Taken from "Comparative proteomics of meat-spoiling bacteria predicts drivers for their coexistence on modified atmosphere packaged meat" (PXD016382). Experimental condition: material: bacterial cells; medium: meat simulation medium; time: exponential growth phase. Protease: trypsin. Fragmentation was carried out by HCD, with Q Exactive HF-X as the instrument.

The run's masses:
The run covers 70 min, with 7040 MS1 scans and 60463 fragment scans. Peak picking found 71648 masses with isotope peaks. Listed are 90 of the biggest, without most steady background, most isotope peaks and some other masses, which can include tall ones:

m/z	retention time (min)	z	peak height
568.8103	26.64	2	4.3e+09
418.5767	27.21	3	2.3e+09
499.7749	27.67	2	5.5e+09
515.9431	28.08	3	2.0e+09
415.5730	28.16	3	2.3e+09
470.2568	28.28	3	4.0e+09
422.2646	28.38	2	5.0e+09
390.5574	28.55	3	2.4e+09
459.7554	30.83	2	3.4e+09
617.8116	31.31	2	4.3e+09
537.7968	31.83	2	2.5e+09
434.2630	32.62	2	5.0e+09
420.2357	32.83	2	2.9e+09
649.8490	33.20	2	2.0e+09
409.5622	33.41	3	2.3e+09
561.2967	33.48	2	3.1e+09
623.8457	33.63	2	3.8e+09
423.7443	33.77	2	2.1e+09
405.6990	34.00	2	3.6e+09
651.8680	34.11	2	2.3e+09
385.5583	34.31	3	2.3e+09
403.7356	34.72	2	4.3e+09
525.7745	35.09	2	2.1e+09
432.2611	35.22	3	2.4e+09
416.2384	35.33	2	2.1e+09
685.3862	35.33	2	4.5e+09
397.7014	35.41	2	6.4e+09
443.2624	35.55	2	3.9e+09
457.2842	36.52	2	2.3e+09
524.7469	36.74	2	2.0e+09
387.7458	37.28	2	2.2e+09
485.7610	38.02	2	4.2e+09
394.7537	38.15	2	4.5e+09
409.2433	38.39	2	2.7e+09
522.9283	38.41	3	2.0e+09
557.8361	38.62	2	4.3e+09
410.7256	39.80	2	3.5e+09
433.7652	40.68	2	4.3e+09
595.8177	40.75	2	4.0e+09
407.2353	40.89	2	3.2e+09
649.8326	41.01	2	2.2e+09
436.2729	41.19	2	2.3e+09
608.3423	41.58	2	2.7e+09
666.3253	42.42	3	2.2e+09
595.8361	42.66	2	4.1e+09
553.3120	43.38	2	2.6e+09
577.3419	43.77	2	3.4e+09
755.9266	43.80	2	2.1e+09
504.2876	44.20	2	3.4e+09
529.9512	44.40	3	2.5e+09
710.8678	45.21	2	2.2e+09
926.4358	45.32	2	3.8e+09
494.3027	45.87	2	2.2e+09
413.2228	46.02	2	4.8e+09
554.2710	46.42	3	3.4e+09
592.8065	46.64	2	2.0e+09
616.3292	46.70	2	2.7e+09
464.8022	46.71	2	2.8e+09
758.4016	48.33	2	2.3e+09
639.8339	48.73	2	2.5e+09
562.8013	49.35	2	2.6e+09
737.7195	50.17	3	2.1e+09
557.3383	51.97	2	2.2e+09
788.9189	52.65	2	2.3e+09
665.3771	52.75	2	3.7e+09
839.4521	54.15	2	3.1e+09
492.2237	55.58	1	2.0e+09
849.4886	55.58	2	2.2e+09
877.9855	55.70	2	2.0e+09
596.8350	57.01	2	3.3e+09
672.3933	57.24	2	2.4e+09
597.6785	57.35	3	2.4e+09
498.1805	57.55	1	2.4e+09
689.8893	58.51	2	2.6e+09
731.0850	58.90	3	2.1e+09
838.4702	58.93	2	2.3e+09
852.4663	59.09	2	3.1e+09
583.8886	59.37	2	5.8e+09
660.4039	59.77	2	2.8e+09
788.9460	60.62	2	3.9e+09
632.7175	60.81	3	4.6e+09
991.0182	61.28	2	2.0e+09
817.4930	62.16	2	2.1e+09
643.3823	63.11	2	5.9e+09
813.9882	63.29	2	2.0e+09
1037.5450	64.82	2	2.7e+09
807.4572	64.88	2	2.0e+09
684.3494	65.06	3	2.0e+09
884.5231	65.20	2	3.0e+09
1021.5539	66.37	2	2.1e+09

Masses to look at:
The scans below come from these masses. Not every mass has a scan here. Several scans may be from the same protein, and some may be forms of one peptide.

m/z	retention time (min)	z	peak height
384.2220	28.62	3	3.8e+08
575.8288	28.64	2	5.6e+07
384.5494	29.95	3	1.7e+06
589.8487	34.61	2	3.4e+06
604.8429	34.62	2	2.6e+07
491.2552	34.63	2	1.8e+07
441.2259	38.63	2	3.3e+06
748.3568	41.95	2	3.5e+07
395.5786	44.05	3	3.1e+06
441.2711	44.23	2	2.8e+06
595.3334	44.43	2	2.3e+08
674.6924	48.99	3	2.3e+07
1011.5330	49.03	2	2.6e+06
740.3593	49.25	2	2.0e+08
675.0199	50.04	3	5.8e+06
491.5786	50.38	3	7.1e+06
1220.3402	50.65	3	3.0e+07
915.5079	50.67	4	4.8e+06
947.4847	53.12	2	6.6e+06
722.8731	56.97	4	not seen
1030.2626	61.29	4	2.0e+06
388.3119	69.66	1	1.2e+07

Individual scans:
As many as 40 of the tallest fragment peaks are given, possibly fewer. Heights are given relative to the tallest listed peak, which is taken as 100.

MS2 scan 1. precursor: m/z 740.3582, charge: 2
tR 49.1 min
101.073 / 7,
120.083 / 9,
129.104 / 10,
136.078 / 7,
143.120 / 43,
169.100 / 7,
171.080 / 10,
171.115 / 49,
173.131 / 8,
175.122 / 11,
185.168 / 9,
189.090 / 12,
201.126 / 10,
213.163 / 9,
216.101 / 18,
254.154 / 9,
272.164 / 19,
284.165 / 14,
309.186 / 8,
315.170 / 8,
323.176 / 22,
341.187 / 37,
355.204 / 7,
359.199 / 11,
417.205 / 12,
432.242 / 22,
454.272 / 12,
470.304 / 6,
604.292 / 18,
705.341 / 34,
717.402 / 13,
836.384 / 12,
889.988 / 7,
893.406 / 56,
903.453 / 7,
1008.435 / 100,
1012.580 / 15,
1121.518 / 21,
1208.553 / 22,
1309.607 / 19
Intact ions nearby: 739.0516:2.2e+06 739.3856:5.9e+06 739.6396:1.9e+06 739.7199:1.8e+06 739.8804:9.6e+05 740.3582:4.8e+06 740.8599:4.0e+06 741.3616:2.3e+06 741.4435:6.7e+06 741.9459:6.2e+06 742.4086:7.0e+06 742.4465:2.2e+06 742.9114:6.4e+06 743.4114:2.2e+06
Ion assignments:
- y1, 175.12
- y3, 432.24
- y5, 604.29
- y6, 705.34
- y7, 836.38
- y8, 893.41
- y9, 1008.44
- y10, 1121.52
- y11, 1208.55
- y12, 1309.61
- b2, 171.12
- b3, 272.16
- b4, 359.20
- b3-H2O, 254.15
- b4-H2O, 341.19
- b5-H2O, 454.27
- a2, 143.12
- int TS-H2O, 171.08
- int VT-CO, 173.13
- int TS, 189.09
- int VT, 201.13
- int TSID, 417.21
Interpretation: AVTSIDGMTGDWAR
Probability: 99%

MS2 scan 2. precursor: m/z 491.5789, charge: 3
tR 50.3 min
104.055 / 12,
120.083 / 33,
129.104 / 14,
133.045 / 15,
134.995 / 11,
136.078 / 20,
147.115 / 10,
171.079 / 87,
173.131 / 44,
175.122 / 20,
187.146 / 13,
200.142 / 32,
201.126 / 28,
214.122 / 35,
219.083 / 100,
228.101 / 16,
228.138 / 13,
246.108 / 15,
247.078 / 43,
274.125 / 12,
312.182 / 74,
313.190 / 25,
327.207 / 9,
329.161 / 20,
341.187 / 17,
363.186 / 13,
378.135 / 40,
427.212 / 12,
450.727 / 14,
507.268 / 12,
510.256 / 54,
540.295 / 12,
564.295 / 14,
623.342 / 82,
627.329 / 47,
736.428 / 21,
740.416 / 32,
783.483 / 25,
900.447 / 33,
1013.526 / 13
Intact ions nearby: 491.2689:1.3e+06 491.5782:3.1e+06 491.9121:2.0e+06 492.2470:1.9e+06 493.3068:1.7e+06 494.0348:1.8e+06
Ion assignments:
- y1, 175.12
- y2, 312.18
- y3, 427.21
- y4, 540.30
- y5, 627.33
- y6, 740.42
- y7, 900.45
- y7^2, 450.73
- y8, 1013.53
- y8^2, 507.27
- y9^2, 564.30
- b2, 247.08
- a2, 219.08
- int VNL, 327.21
- immonium M, 104.06
- immonium C(cam), 133.05
Interpretation: DMVNLC[+57.0215]LSIDHR
Probability: 99%

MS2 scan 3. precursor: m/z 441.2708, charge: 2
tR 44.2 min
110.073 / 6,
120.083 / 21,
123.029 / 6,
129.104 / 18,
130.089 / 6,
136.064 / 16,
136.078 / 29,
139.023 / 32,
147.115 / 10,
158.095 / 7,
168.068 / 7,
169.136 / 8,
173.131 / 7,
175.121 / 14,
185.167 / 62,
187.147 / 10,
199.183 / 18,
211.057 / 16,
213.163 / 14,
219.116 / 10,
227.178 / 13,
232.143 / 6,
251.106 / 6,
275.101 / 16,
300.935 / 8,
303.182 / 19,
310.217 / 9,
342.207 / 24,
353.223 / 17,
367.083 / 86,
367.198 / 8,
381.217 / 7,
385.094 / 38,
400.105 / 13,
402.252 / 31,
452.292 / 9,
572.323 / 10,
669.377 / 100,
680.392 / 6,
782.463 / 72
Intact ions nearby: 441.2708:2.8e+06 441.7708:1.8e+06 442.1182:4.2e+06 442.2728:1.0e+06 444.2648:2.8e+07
Ion assignments:
- y1, 175.12
- y2, 232.14
- y3, 303.18
- y4, 402.25
- y7, 669.38
- y8, 782.46
- b2, 213.16
- b4, 367.20
- y1-NH3, 158.10
- a2, 185.17
- int LD[-18.0106]GL, 381.22
Interpretation: VLD[-18.0106]GLVAGR
Probability: 85%

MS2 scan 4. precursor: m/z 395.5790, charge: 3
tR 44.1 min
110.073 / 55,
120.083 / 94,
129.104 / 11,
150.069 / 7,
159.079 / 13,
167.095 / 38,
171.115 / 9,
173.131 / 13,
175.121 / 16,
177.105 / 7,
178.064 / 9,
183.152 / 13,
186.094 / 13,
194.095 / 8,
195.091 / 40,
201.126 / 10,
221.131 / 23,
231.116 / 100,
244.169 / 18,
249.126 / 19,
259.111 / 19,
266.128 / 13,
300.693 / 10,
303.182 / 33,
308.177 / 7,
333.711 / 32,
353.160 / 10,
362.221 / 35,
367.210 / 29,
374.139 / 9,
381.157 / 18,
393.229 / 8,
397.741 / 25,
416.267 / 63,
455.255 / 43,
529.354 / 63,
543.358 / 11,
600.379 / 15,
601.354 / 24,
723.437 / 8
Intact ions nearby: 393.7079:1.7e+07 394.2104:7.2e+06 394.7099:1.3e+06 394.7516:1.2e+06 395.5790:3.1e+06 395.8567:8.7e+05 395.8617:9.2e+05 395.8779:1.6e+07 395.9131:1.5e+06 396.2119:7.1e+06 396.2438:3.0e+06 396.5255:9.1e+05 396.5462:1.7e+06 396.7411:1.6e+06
Ion assignments: nothing assigned
Interpretation: no confident match

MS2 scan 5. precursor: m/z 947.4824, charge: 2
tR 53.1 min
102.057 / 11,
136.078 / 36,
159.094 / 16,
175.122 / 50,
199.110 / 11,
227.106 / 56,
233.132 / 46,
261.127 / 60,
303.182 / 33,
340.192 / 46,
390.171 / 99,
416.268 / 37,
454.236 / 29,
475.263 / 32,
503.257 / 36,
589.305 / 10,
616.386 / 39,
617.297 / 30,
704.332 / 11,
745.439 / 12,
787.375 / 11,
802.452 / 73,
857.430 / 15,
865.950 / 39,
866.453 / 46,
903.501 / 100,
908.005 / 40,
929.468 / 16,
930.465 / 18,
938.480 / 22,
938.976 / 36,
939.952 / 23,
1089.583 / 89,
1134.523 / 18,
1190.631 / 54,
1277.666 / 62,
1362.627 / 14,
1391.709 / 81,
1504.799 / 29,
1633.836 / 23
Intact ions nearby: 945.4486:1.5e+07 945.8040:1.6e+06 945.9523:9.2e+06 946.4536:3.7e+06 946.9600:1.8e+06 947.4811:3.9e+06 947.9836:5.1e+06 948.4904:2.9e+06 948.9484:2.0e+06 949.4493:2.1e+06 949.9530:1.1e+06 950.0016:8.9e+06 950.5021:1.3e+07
Ion assignments:
- y1, 175.12
- y2, 303.18
- y3, 416.27
- y5, 616.39
- y7, 802.45
- y8, 903.50
- y9, 1089.58
- y10, 1190.63
- y11, 1277.67
- y12, 1391.71
- y13, 1504.80
- y14, 1633.84
- y15^2, 865.95
- b2, 261.13
- b3, 390.17
- b4, 503.26
- b5, 617.30
- b6, 704.33
- y15-NH3^2, 857.43
- b7-H2O, 787.38
- a2, 233.13
- a4, 475.26
- a5, 589.31
- precursor-H2O^2, 938.48
- precursor-NH3^2, 938.98
- int PE-CO, 199.11
- int PE, 227.11
- int PEL, 340.19
- int PELN, 454.24
- immonium E, 102.06
- immonium Y, 136.08
- immonium W, 159.09
- y15^2 13C, 866.45
Interpretation: YPELNSTWTGESIIQR
Probability: 99%

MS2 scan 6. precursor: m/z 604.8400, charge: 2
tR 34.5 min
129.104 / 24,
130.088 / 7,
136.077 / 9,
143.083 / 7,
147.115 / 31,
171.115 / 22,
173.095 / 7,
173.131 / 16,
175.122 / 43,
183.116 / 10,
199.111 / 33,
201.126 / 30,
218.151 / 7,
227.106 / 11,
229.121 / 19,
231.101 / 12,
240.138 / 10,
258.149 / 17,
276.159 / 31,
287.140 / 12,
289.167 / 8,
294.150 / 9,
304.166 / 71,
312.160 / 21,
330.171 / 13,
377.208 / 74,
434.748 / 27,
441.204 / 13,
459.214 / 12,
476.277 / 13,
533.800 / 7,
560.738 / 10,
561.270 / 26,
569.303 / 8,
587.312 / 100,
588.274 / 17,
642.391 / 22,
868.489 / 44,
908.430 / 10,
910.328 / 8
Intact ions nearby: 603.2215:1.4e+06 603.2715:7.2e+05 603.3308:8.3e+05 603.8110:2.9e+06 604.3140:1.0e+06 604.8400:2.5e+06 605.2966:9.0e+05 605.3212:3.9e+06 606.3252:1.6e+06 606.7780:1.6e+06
Ion assignments:
- y1, 147.12
- y2, 218.15
- y6, 642.39
- y8, 868.49
- y8^2, 434.75
- y10^2, 533.80
- b2, 143.08
- b3, 240.14
- y1-H2O, 129.10
- y1-NH3, 130.09
- y2-NH3, 201.13
- y3-NH3, 330.17
Interpretation: AAPTPEPVVEAK
Probability: 99%

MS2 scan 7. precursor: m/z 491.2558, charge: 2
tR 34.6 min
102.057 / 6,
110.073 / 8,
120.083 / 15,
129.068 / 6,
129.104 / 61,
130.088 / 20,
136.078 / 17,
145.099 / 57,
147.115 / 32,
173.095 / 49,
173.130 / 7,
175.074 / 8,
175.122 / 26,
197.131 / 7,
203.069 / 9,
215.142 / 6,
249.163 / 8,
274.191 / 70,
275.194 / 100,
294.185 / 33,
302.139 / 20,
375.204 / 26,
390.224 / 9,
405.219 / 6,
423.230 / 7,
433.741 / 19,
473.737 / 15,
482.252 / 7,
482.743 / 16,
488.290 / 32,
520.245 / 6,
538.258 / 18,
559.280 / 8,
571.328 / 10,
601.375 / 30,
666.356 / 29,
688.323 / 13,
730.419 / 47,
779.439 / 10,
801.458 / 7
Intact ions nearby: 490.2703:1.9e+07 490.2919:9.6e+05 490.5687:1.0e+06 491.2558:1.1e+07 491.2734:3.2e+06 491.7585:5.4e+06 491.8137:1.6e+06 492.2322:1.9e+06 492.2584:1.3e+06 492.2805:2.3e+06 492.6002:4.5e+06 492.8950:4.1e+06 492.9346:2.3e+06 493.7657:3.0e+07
Ion assignments:
- y1, 147.12
- y2, 294.19
- y3, 423.23
- y4, 538.26
- y5, 666.36
- y6, 779.44
- y6^2, 390.22
- y7^2, 433.74
- b2, 203.07
- b5, 559.28
- b6, 688.32
- y1-H2O, 129.10
- y1-NH3, 130.09
- y3-H2O, 405.22
- y4-H2O, 520.25
- a2, 175.07
- precursor-H2O^2, 482.25
- precursor-NH3^2, 482.74
- immonium E, 102.06
- immonium F, 120.08
Interpretation: N[+0.9840]SIKDEFK
Probability: 99%

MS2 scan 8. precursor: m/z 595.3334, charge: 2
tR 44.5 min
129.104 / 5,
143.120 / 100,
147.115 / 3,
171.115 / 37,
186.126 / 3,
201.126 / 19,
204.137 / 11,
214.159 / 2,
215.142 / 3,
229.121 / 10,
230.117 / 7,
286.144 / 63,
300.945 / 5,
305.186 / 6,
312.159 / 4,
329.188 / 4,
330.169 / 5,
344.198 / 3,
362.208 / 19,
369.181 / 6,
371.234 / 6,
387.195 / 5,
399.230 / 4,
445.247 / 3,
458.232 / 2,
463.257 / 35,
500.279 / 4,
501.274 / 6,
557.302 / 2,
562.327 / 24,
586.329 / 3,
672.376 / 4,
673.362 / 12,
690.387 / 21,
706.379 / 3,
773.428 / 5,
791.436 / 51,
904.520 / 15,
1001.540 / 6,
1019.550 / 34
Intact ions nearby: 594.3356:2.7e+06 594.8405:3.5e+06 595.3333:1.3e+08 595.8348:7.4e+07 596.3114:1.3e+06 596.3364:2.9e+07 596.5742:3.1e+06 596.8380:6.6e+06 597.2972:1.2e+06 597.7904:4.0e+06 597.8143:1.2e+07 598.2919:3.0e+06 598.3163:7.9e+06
Ion assignments:
- y1, 147.12
- y2, 204.14
- y3, 305.19
- y4, 362.21
- y5, 463.26
- y6, 562.33
- y7, 690.39
- y8, 791.44
- y9, 904.52
- y10, 1019.55
- b2, 171.12
- b3, 286.14
- b4, 399.23
- b5, 500.28
- y1-H2O, 129.10
- y2-H2O, 186.13
- y4-H2O, 344.20
- y5-H2O, 445.25
- y7-H2O, 672.38
- y7-NH3, 673.36
- y8-H2O, 773.43
- y10-H2O, 1001.54
- y10-H2O^2, 501.27
- a2, 143.12
- a4, 371.23
- precursor-H2O^2, 586.33
- int VT, 201.13
- int LT, 215.14
- int ID, 229.12
- int TQ, 230.12
- int DLT-H2O, 312.16
- int TQV, 329.19
- int DLT, 330.17
- int DLTQ, 458.23
Interpretation: GIDLTQVTGTGK
Probability: 99%

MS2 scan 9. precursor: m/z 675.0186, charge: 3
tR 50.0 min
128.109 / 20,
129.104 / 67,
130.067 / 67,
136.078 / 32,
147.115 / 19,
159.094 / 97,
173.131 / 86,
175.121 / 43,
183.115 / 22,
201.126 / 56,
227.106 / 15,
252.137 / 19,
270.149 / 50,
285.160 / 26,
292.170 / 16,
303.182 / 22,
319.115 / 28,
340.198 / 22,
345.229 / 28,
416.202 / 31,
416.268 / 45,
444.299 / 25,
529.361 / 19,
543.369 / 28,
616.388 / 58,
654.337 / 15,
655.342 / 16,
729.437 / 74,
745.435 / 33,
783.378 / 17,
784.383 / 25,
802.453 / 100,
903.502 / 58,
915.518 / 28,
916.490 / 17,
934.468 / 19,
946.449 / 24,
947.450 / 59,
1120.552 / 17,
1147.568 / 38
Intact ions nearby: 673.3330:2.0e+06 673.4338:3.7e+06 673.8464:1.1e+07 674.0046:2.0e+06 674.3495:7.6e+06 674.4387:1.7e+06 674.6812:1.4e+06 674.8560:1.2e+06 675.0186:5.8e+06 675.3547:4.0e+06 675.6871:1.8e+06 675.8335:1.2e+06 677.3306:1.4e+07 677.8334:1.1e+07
Relative to scan 5, this peptide measures about 129.08 Da heavier. Recurring here: scan 5's y1, y2, y3, y5, y7 and y8.
Ion assignments:
- y1, 175.12
- y2, 303.18
- y3, 416.27
- y5, 616.39
- y6, 745.44
- y7, 802.45
- y8, 903.50
- b2, 292.17
- b8, 934.47
- b9, 1120.55
- immonium Y, 136.08
- immonium W, 159.09
Interpretation: KYPELN[+0.9840]STWTGESIIQR
Probability: 90%

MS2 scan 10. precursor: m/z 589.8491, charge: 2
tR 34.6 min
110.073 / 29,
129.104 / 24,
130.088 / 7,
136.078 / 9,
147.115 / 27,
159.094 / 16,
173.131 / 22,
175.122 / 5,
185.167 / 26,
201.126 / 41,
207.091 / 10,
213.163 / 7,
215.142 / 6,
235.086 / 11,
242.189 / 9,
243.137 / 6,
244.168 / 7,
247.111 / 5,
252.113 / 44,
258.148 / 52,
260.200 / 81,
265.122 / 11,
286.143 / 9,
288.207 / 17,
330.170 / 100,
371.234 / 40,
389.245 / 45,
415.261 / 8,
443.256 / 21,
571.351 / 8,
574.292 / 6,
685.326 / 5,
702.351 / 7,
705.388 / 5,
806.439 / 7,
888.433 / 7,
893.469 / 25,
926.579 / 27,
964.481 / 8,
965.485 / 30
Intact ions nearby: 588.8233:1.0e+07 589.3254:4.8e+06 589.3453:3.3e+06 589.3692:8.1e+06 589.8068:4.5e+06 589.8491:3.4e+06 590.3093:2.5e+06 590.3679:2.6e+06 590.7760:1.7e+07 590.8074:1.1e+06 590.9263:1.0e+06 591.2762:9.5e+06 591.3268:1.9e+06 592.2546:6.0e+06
Ion assignments:
- y1, 147.12
- y7^2, 415.26
- y8, 926.58
- b2, 252.11
- y1-NH3, 130.09
- y5-NH3, 571.35
- b2-NH3, 235.09
- immonium H, 110.07
Interpretation: HNPLQTQIVK selected as M+1
Probability: 50%

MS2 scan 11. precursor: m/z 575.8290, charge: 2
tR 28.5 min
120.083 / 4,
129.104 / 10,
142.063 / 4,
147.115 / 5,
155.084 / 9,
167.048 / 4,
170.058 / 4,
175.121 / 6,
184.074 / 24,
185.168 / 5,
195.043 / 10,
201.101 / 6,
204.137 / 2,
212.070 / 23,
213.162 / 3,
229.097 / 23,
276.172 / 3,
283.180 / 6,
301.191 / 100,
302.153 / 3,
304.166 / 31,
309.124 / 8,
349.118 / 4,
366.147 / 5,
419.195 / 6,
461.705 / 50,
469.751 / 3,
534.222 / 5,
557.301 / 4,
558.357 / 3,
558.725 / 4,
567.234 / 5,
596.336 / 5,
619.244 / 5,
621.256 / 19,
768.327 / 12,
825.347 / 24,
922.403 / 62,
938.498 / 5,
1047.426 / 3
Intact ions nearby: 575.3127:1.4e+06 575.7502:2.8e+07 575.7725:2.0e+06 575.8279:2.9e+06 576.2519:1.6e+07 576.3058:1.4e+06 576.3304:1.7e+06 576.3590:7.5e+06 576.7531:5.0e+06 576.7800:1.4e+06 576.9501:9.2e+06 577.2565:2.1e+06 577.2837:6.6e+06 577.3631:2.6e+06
Ion assignments:
- y1, 175.12
- y5, 596.34
- y8, 938.50
- y8^2, 469.75
- b2, 213.16
- a2, 185.17
Interpretation: IVNEVAHVNR
Probability: 85%
Probable second peptide in the scan: NNPGFSDDER [z=2] - b2 229.10, y2 304.17, y3 419.20, y4 534.22, y5 621.26, y6 768.33, y7 825.35, y8 922.40

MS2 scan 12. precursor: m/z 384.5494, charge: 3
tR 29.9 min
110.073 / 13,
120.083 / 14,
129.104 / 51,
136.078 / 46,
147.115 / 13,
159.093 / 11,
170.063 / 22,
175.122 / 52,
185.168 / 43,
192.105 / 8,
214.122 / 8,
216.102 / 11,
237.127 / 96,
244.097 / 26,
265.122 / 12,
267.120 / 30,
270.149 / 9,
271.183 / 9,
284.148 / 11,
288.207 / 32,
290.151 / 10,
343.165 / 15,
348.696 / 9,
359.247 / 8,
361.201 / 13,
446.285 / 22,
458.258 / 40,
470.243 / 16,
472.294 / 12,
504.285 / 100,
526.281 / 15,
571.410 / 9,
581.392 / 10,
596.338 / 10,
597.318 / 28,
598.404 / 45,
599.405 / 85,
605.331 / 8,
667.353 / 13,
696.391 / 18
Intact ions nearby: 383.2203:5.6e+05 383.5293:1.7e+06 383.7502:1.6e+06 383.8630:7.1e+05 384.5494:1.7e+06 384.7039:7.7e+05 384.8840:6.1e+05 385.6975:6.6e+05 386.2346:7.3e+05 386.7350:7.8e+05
Relative to scan 11, this peptide measures about 0.98 Da heavier. The peaks in common include scan 11's y1. Moved by the same mass, divided by the ion's charge: scan 11's y5 to 597.32, y8^2 to 470.24.
Ion assignments:
- y1, 175.12
- y2, 290.15
- y4, 526.28
- y5, 597.32
- y6, 696.39
- y6^2, 348.70
- y8^2, 470.24
- a2, 185.17
- int VNE, 343.17
- immonium H, 110.07
Interpretation: IVNEVAHVN[+0.9840]R
Probability: 99%

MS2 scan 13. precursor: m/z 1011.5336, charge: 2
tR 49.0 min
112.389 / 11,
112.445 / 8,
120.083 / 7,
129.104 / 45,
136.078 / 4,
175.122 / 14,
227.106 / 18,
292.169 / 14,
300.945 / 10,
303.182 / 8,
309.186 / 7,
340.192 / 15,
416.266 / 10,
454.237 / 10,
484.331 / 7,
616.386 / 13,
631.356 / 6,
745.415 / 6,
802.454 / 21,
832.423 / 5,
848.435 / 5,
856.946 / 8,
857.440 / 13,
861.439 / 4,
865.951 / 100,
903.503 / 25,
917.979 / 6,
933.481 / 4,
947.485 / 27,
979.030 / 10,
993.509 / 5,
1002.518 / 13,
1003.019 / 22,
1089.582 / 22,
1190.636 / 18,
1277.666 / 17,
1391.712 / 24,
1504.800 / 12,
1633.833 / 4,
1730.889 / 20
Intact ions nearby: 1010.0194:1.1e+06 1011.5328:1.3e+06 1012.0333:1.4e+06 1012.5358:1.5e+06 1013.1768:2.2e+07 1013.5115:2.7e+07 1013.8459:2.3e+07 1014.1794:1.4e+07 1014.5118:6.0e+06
Relative to scan 9, this peptide measures about 0.98 Da lighter. Recurring here: that scan's b2, y1, y2, y3, y5, y7 and y8. Moved by the same mass: that scan's b8 to 933.48.
Ion assignments:
- y1, 175.12
- y2, 303.18
- y3, 416.27
- y5, 616.39
- y7, 802.45
- y8, 903.50
- y9, 1089.58
- y10, 1190.64
- y11, 1277.67
- y12, 1391.71
- y13, 1504.80
- y14, 1633.83
- y15, 1730.89
- y15^2, 865.95
- y16^2, 947.49
- b2, 292.17
- b5, 631.36
- b8, 933.48
- y15-H2O^2, 856.95
- y15-NH3^2, 857.44
- precursor-H2O^2, 1002.52
- precursor-NH3^2, 1003.02
- int PE, 227.11
- int PEL, 340.19
- int PELN, 454.24
- immonium Y, 136.08
Interpretation: KYPELNSTWTGESIIQR
Probability: 99%

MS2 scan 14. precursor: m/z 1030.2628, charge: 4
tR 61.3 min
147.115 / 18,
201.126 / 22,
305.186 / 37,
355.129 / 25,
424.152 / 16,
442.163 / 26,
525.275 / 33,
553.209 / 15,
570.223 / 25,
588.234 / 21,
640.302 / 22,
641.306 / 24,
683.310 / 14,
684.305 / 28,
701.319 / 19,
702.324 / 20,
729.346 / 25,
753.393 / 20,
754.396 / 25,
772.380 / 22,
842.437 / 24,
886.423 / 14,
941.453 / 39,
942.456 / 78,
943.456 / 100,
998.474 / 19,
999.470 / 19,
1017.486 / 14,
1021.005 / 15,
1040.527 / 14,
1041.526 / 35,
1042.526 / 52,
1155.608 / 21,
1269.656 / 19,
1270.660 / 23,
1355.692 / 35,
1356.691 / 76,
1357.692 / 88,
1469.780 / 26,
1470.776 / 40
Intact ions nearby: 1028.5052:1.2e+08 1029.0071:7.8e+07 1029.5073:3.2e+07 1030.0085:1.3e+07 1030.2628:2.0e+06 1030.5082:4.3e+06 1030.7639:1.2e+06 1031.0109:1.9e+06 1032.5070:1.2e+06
Ion assignments: nothing assigned
Interpretation: not identified

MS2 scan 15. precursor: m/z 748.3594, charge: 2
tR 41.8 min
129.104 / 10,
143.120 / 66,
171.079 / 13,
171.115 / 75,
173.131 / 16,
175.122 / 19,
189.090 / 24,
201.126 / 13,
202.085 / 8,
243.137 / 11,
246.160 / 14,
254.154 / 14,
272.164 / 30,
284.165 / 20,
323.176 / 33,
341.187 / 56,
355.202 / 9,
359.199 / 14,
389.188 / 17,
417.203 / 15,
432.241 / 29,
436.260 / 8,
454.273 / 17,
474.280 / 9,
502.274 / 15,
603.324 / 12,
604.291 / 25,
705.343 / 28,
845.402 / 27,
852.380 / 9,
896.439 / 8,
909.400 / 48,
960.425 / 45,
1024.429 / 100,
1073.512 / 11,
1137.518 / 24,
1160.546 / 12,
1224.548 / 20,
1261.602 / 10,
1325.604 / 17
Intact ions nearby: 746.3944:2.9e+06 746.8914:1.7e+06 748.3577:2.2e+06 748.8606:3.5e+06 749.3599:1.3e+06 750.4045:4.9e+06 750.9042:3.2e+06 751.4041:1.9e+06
Relative to scan 1, the neutral mass is about 16.00 Da heavier. Shared peaks include scan 1's b2, b3, b4, y1, y3, y5 and y6. Moved by the same mass: scan 1's y7 to 852.38, y8 to 909.40, y9 to 1024.43, y10 to 1137.52, y11 to 1224.55.
Ion assignments:
- y1, 175.12
- y2, 246.16
- y3, 432.24
- y5, 604.29
- y6, 705.34
- y7, 852.38
- y8, 909.40
- y9, 1024.43
- y10, 1137.52
- y11, 1224.55
- y12, 1325.60
- b2, 171.12
- b3, 272.16
- b4, 359.20
- y8-CH4SO, 845.40
- y9-CH4SO, 960.43
- y10-CH4SO, 1073.51
- y11-CH4SO, 1160.55
- y12-CH4SO, 1261.60
- b3-H2O, 254.15
- b4-H2O, 341.19
- b5-H2O, 454.27
- a2, 143.12
- int TS-H2O, 171.08
- int VT-CO, 173.13
- int TS, 189.09
- int VT, 201.13
- int TSID, 417.20
Interpretation: AVTSIDGM[+15.9949]TGDWAR
Probability: 99%

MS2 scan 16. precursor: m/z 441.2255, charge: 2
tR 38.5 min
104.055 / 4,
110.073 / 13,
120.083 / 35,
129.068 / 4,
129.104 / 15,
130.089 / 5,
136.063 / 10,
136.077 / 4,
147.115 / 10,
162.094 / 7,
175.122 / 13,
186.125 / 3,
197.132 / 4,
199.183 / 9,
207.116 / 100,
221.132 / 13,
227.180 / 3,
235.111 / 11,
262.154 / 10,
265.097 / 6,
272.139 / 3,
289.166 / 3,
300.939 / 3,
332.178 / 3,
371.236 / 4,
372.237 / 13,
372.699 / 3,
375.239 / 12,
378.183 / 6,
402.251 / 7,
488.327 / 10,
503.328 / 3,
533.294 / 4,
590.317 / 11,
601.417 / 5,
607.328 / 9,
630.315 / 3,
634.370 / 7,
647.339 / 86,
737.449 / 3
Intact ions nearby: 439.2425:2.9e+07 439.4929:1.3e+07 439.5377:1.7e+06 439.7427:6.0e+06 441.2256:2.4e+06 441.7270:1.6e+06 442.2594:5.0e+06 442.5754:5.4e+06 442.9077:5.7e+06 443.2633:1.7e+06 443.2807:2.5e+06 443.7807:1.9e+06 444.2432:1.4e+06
Ion assignments:
- y1, 175.12
- y2, 289.17
- y3, 402.25
- y4, 533.29
- y5, 590.32
- y6, 647.34
- b2, 235.11
- y2-NH3, 272.14
- y6-NH3, 630.32
- a2, 207.12
- immonium M, 104.06
- immonium F, 120.08
Interpretation: SFGGMINR
Probability: 99%

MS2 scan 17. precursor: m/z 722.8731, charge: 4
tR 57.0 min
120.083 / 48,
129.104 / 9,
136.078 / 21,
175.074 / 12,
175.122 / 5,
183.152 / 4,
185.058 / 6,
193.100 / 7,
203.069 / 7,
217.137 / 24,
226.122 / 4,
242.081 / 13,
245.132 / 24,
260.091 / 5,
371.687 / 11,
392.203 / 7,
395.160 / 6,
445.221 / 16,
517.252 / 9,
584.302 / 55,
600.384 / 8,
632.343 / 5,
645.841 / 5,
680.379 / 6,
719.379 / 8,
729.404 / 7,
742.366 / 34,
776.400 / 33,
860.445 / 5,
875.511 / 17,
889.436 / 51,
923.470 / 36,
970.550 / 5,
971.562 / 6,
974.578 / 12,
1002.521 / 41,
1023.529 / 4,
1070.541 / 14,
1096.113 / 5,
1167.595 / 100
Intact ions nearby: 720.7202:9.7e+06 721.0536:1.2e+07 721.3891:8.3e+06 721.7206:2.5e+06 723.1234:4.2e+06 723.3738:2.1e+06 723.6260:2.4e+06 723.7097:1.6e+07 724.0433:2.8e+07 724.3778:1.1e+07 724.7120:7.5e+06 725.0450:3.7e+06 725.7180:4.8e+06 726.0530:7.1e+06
Ion assignments:
- y5, 600.38
- y8, 875.51
- y9, 974.58
- y20^2, 1096.11
- b2, 203.07
- b3, 260.09
- y1-H2O, 129.10
- b2-H2O, 185.06
- b3-H2O, 242.08
- a2, 175.07
- int SGYS, 395.16
- immonium F, 120.08
- immonium Y, 136.08
Interpretation: DSGYSSTPVTFKDGFDPIVGFAPDKLK
Probability: 60%
Probable second peptide in the scan: AAMKDPQFIPFFGSSELQR [z=3] - y1 175.12, b5 517.25, y5 632.34, y6 719.38, b7 742.37, y7 776.40, b8 889.44, y8 923.47, b9 1002.52, y9 1070.54, y10 1167.60

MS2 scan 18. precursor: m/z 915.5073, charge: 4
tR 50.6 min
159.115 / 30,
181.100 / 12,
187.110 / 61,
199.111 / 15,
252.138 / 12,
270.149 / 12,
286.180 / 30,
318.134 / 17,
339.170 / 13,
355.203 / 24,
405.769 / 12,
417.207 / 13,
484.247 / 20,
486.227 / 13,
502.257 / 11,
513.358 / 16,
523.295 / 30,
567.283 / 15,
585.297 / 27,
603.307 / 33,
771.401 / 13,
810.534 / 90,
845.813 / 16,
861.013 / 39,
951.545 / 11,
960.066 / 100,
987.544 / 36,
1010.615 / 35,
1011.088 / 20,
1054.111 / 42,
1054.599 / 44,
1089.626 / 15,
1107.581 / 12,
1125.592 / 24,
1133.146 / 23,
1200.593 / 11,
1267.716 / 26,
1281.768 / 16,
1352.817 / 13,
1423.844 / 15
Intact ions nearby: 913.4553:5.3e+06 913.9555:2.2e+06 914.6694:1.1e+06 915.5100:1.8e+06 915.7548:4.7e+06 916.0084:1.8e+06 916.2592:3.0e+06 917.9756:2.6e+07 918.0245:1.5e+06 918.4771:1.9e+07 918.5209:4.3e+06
Ion assignments:
- y4, 513.36
- y7, 810.53
- y7^2, 405.77
- y12, 1281.77
- y13, 1352.82
- y14, 1423.84
- y17^2, 861.01
- y19^2, 960.07
- y21^2, 1054.11
- y22^2, 1089.63
- y23^2, 1133.15
- y26^2, 1267.72
- b2, 187.11
- b3, 286.18
- b5, 502.26
- b6, 603.31
- b8, 771.40
- b12, 1125.59
- y19-NH3^2, 951.55
- b4-H2O, 355.20
- b5-H2O, 484.25
- b6-H2O, 585.30
- b12-H2O, 1107.58
- a2, 159.12
- int TP-H2O, 181.10
- int TP, 199.11
- int TPA-H2O, 252.14
- int TPA, 270.15
- int SET, 318.13
- int VSET, 417.21
- int PAPSVA, 523.30
Interpretation: SVVSETPAPSVAPTASASTPTPTVAAGDVTVPVTPIRK
Probability: 90%

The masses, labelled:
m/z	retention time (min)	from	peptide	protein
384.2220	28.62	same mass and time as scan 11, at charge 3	IVNEVAHVNR	guaA
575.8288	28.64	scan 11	IVNEVAHVNR	guaA
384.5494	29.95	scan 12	IVNEVAHVN[+0.9840]R	guaA
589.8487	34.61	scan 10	HNPLQTQIVK selected as M+1 (uncertain)	Alpha/beta hydrolase (A0A1D2K056), if the peptide is right
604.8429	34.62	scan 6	AAPTPEPVVEAK	Dihydrolipoamide acetyltransferase component of pyruvate dehydrogenase complex (A0A1D2L7B2)
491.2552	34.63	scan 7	N[+0.9840]SIKDEFK	Dihydrolipoamide acetyltransferase component of pyruvate dehydrogenase complex (A0A1D2L7B2)
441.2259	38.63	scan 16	SFGGMINR	Alpha/beta hydrolase (A0A1D2K056)
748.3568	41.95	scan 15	AVTSIDGM[+15.9949]TGDWAR	guaA
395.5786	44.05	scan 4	unassigned	-
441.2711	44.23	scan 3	VLD[-18.0106]GLVAGR	Dihydrolipoamide acetyltransferase component of pyruvate dehydrogenase complex (A0A1D2L7B2)
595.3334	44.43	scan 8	GIDLTQVTGTGK	Dihydrolipoamide acetyltransferase component of pyruvate dehydrogenase complex (A0A1D2L7B2)
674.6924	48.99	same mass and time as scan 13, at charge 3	KYPELNSTWTGESIIQR	Dihydrolipoamide acetyltransferase component of pyruvate dehydrogenase complex (A0A1D2L7B2)
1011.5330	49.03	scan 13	KYPELNSTWTGESIIQR	Dihydrolipoamide acetyltransferase component of pyruvate dehydrogenase complex (A0A1D2L7B2)
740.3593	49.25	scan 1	AVTSIDGMTGDWAR	guaA
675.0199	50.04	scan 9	KYPELN[+0.9840]STWTGESIIQR	Dihydrolipoamide acetyltransferase component of pyruvate dehydrogenase complex (A0A1D2L7B2)
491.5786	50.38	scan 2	DMVNLC[+57.0215]LSIDHR	Dihydrolipoamide acetyltransferase component of pyruvate dehydrogenase complex (A0A1D2L7B2)
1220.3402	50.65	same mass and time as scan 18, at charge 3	SVVSETPAPSVAPTASASTPTPTVAAGDVTVPVTPIRK	Dihydrolipoamide acetyltransferase component of pyruvate dehydrogenase complex (A0A1D2L7B2)
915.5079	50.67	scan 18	SVVSETPAPSVAPTASASTPTPTVAAGDVTVPVTPIRK	Dihydrolipoamide acetyltransferase component of pyruvate dehydrogenase complex (A0A1D2L7B2)
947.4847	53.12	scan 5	YPELNSTWTGESIIQR	Dihydrolipoamide acetyltransferase component of pyruvate dehydrogenase complex (A0A1D2L7B2)
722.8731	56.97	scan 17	DSGYSSTPVTFKDGFDPIVGFAPDKLK (uncertain)	NrdH-redoxin (A0A1D2L9A2), if the peptide is right
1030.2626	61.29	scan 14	unassigned	-
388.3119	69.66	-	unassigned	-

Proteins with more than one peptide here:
- Scans 1, 11, 12 and 15: 2 peptides of GMP synthase [glutamine-hydrolyzing] (guaA, A0A1D2LS55). These scans cover residues 460-473 and 486-495 of its 511 residues.
- Scans 2, 3, 5, 6, 7, 8, 9, 13 and 18: 8 peptides of Dihydrolipoamide acetyltransferase component of pyruvate dehydrogenase complex (CNY62_01960, A0A1D2L7B2). These scans cover residues 95-106, 138-149, 173-210, 242-249, 272-288 and 390-410 of its 430 residues.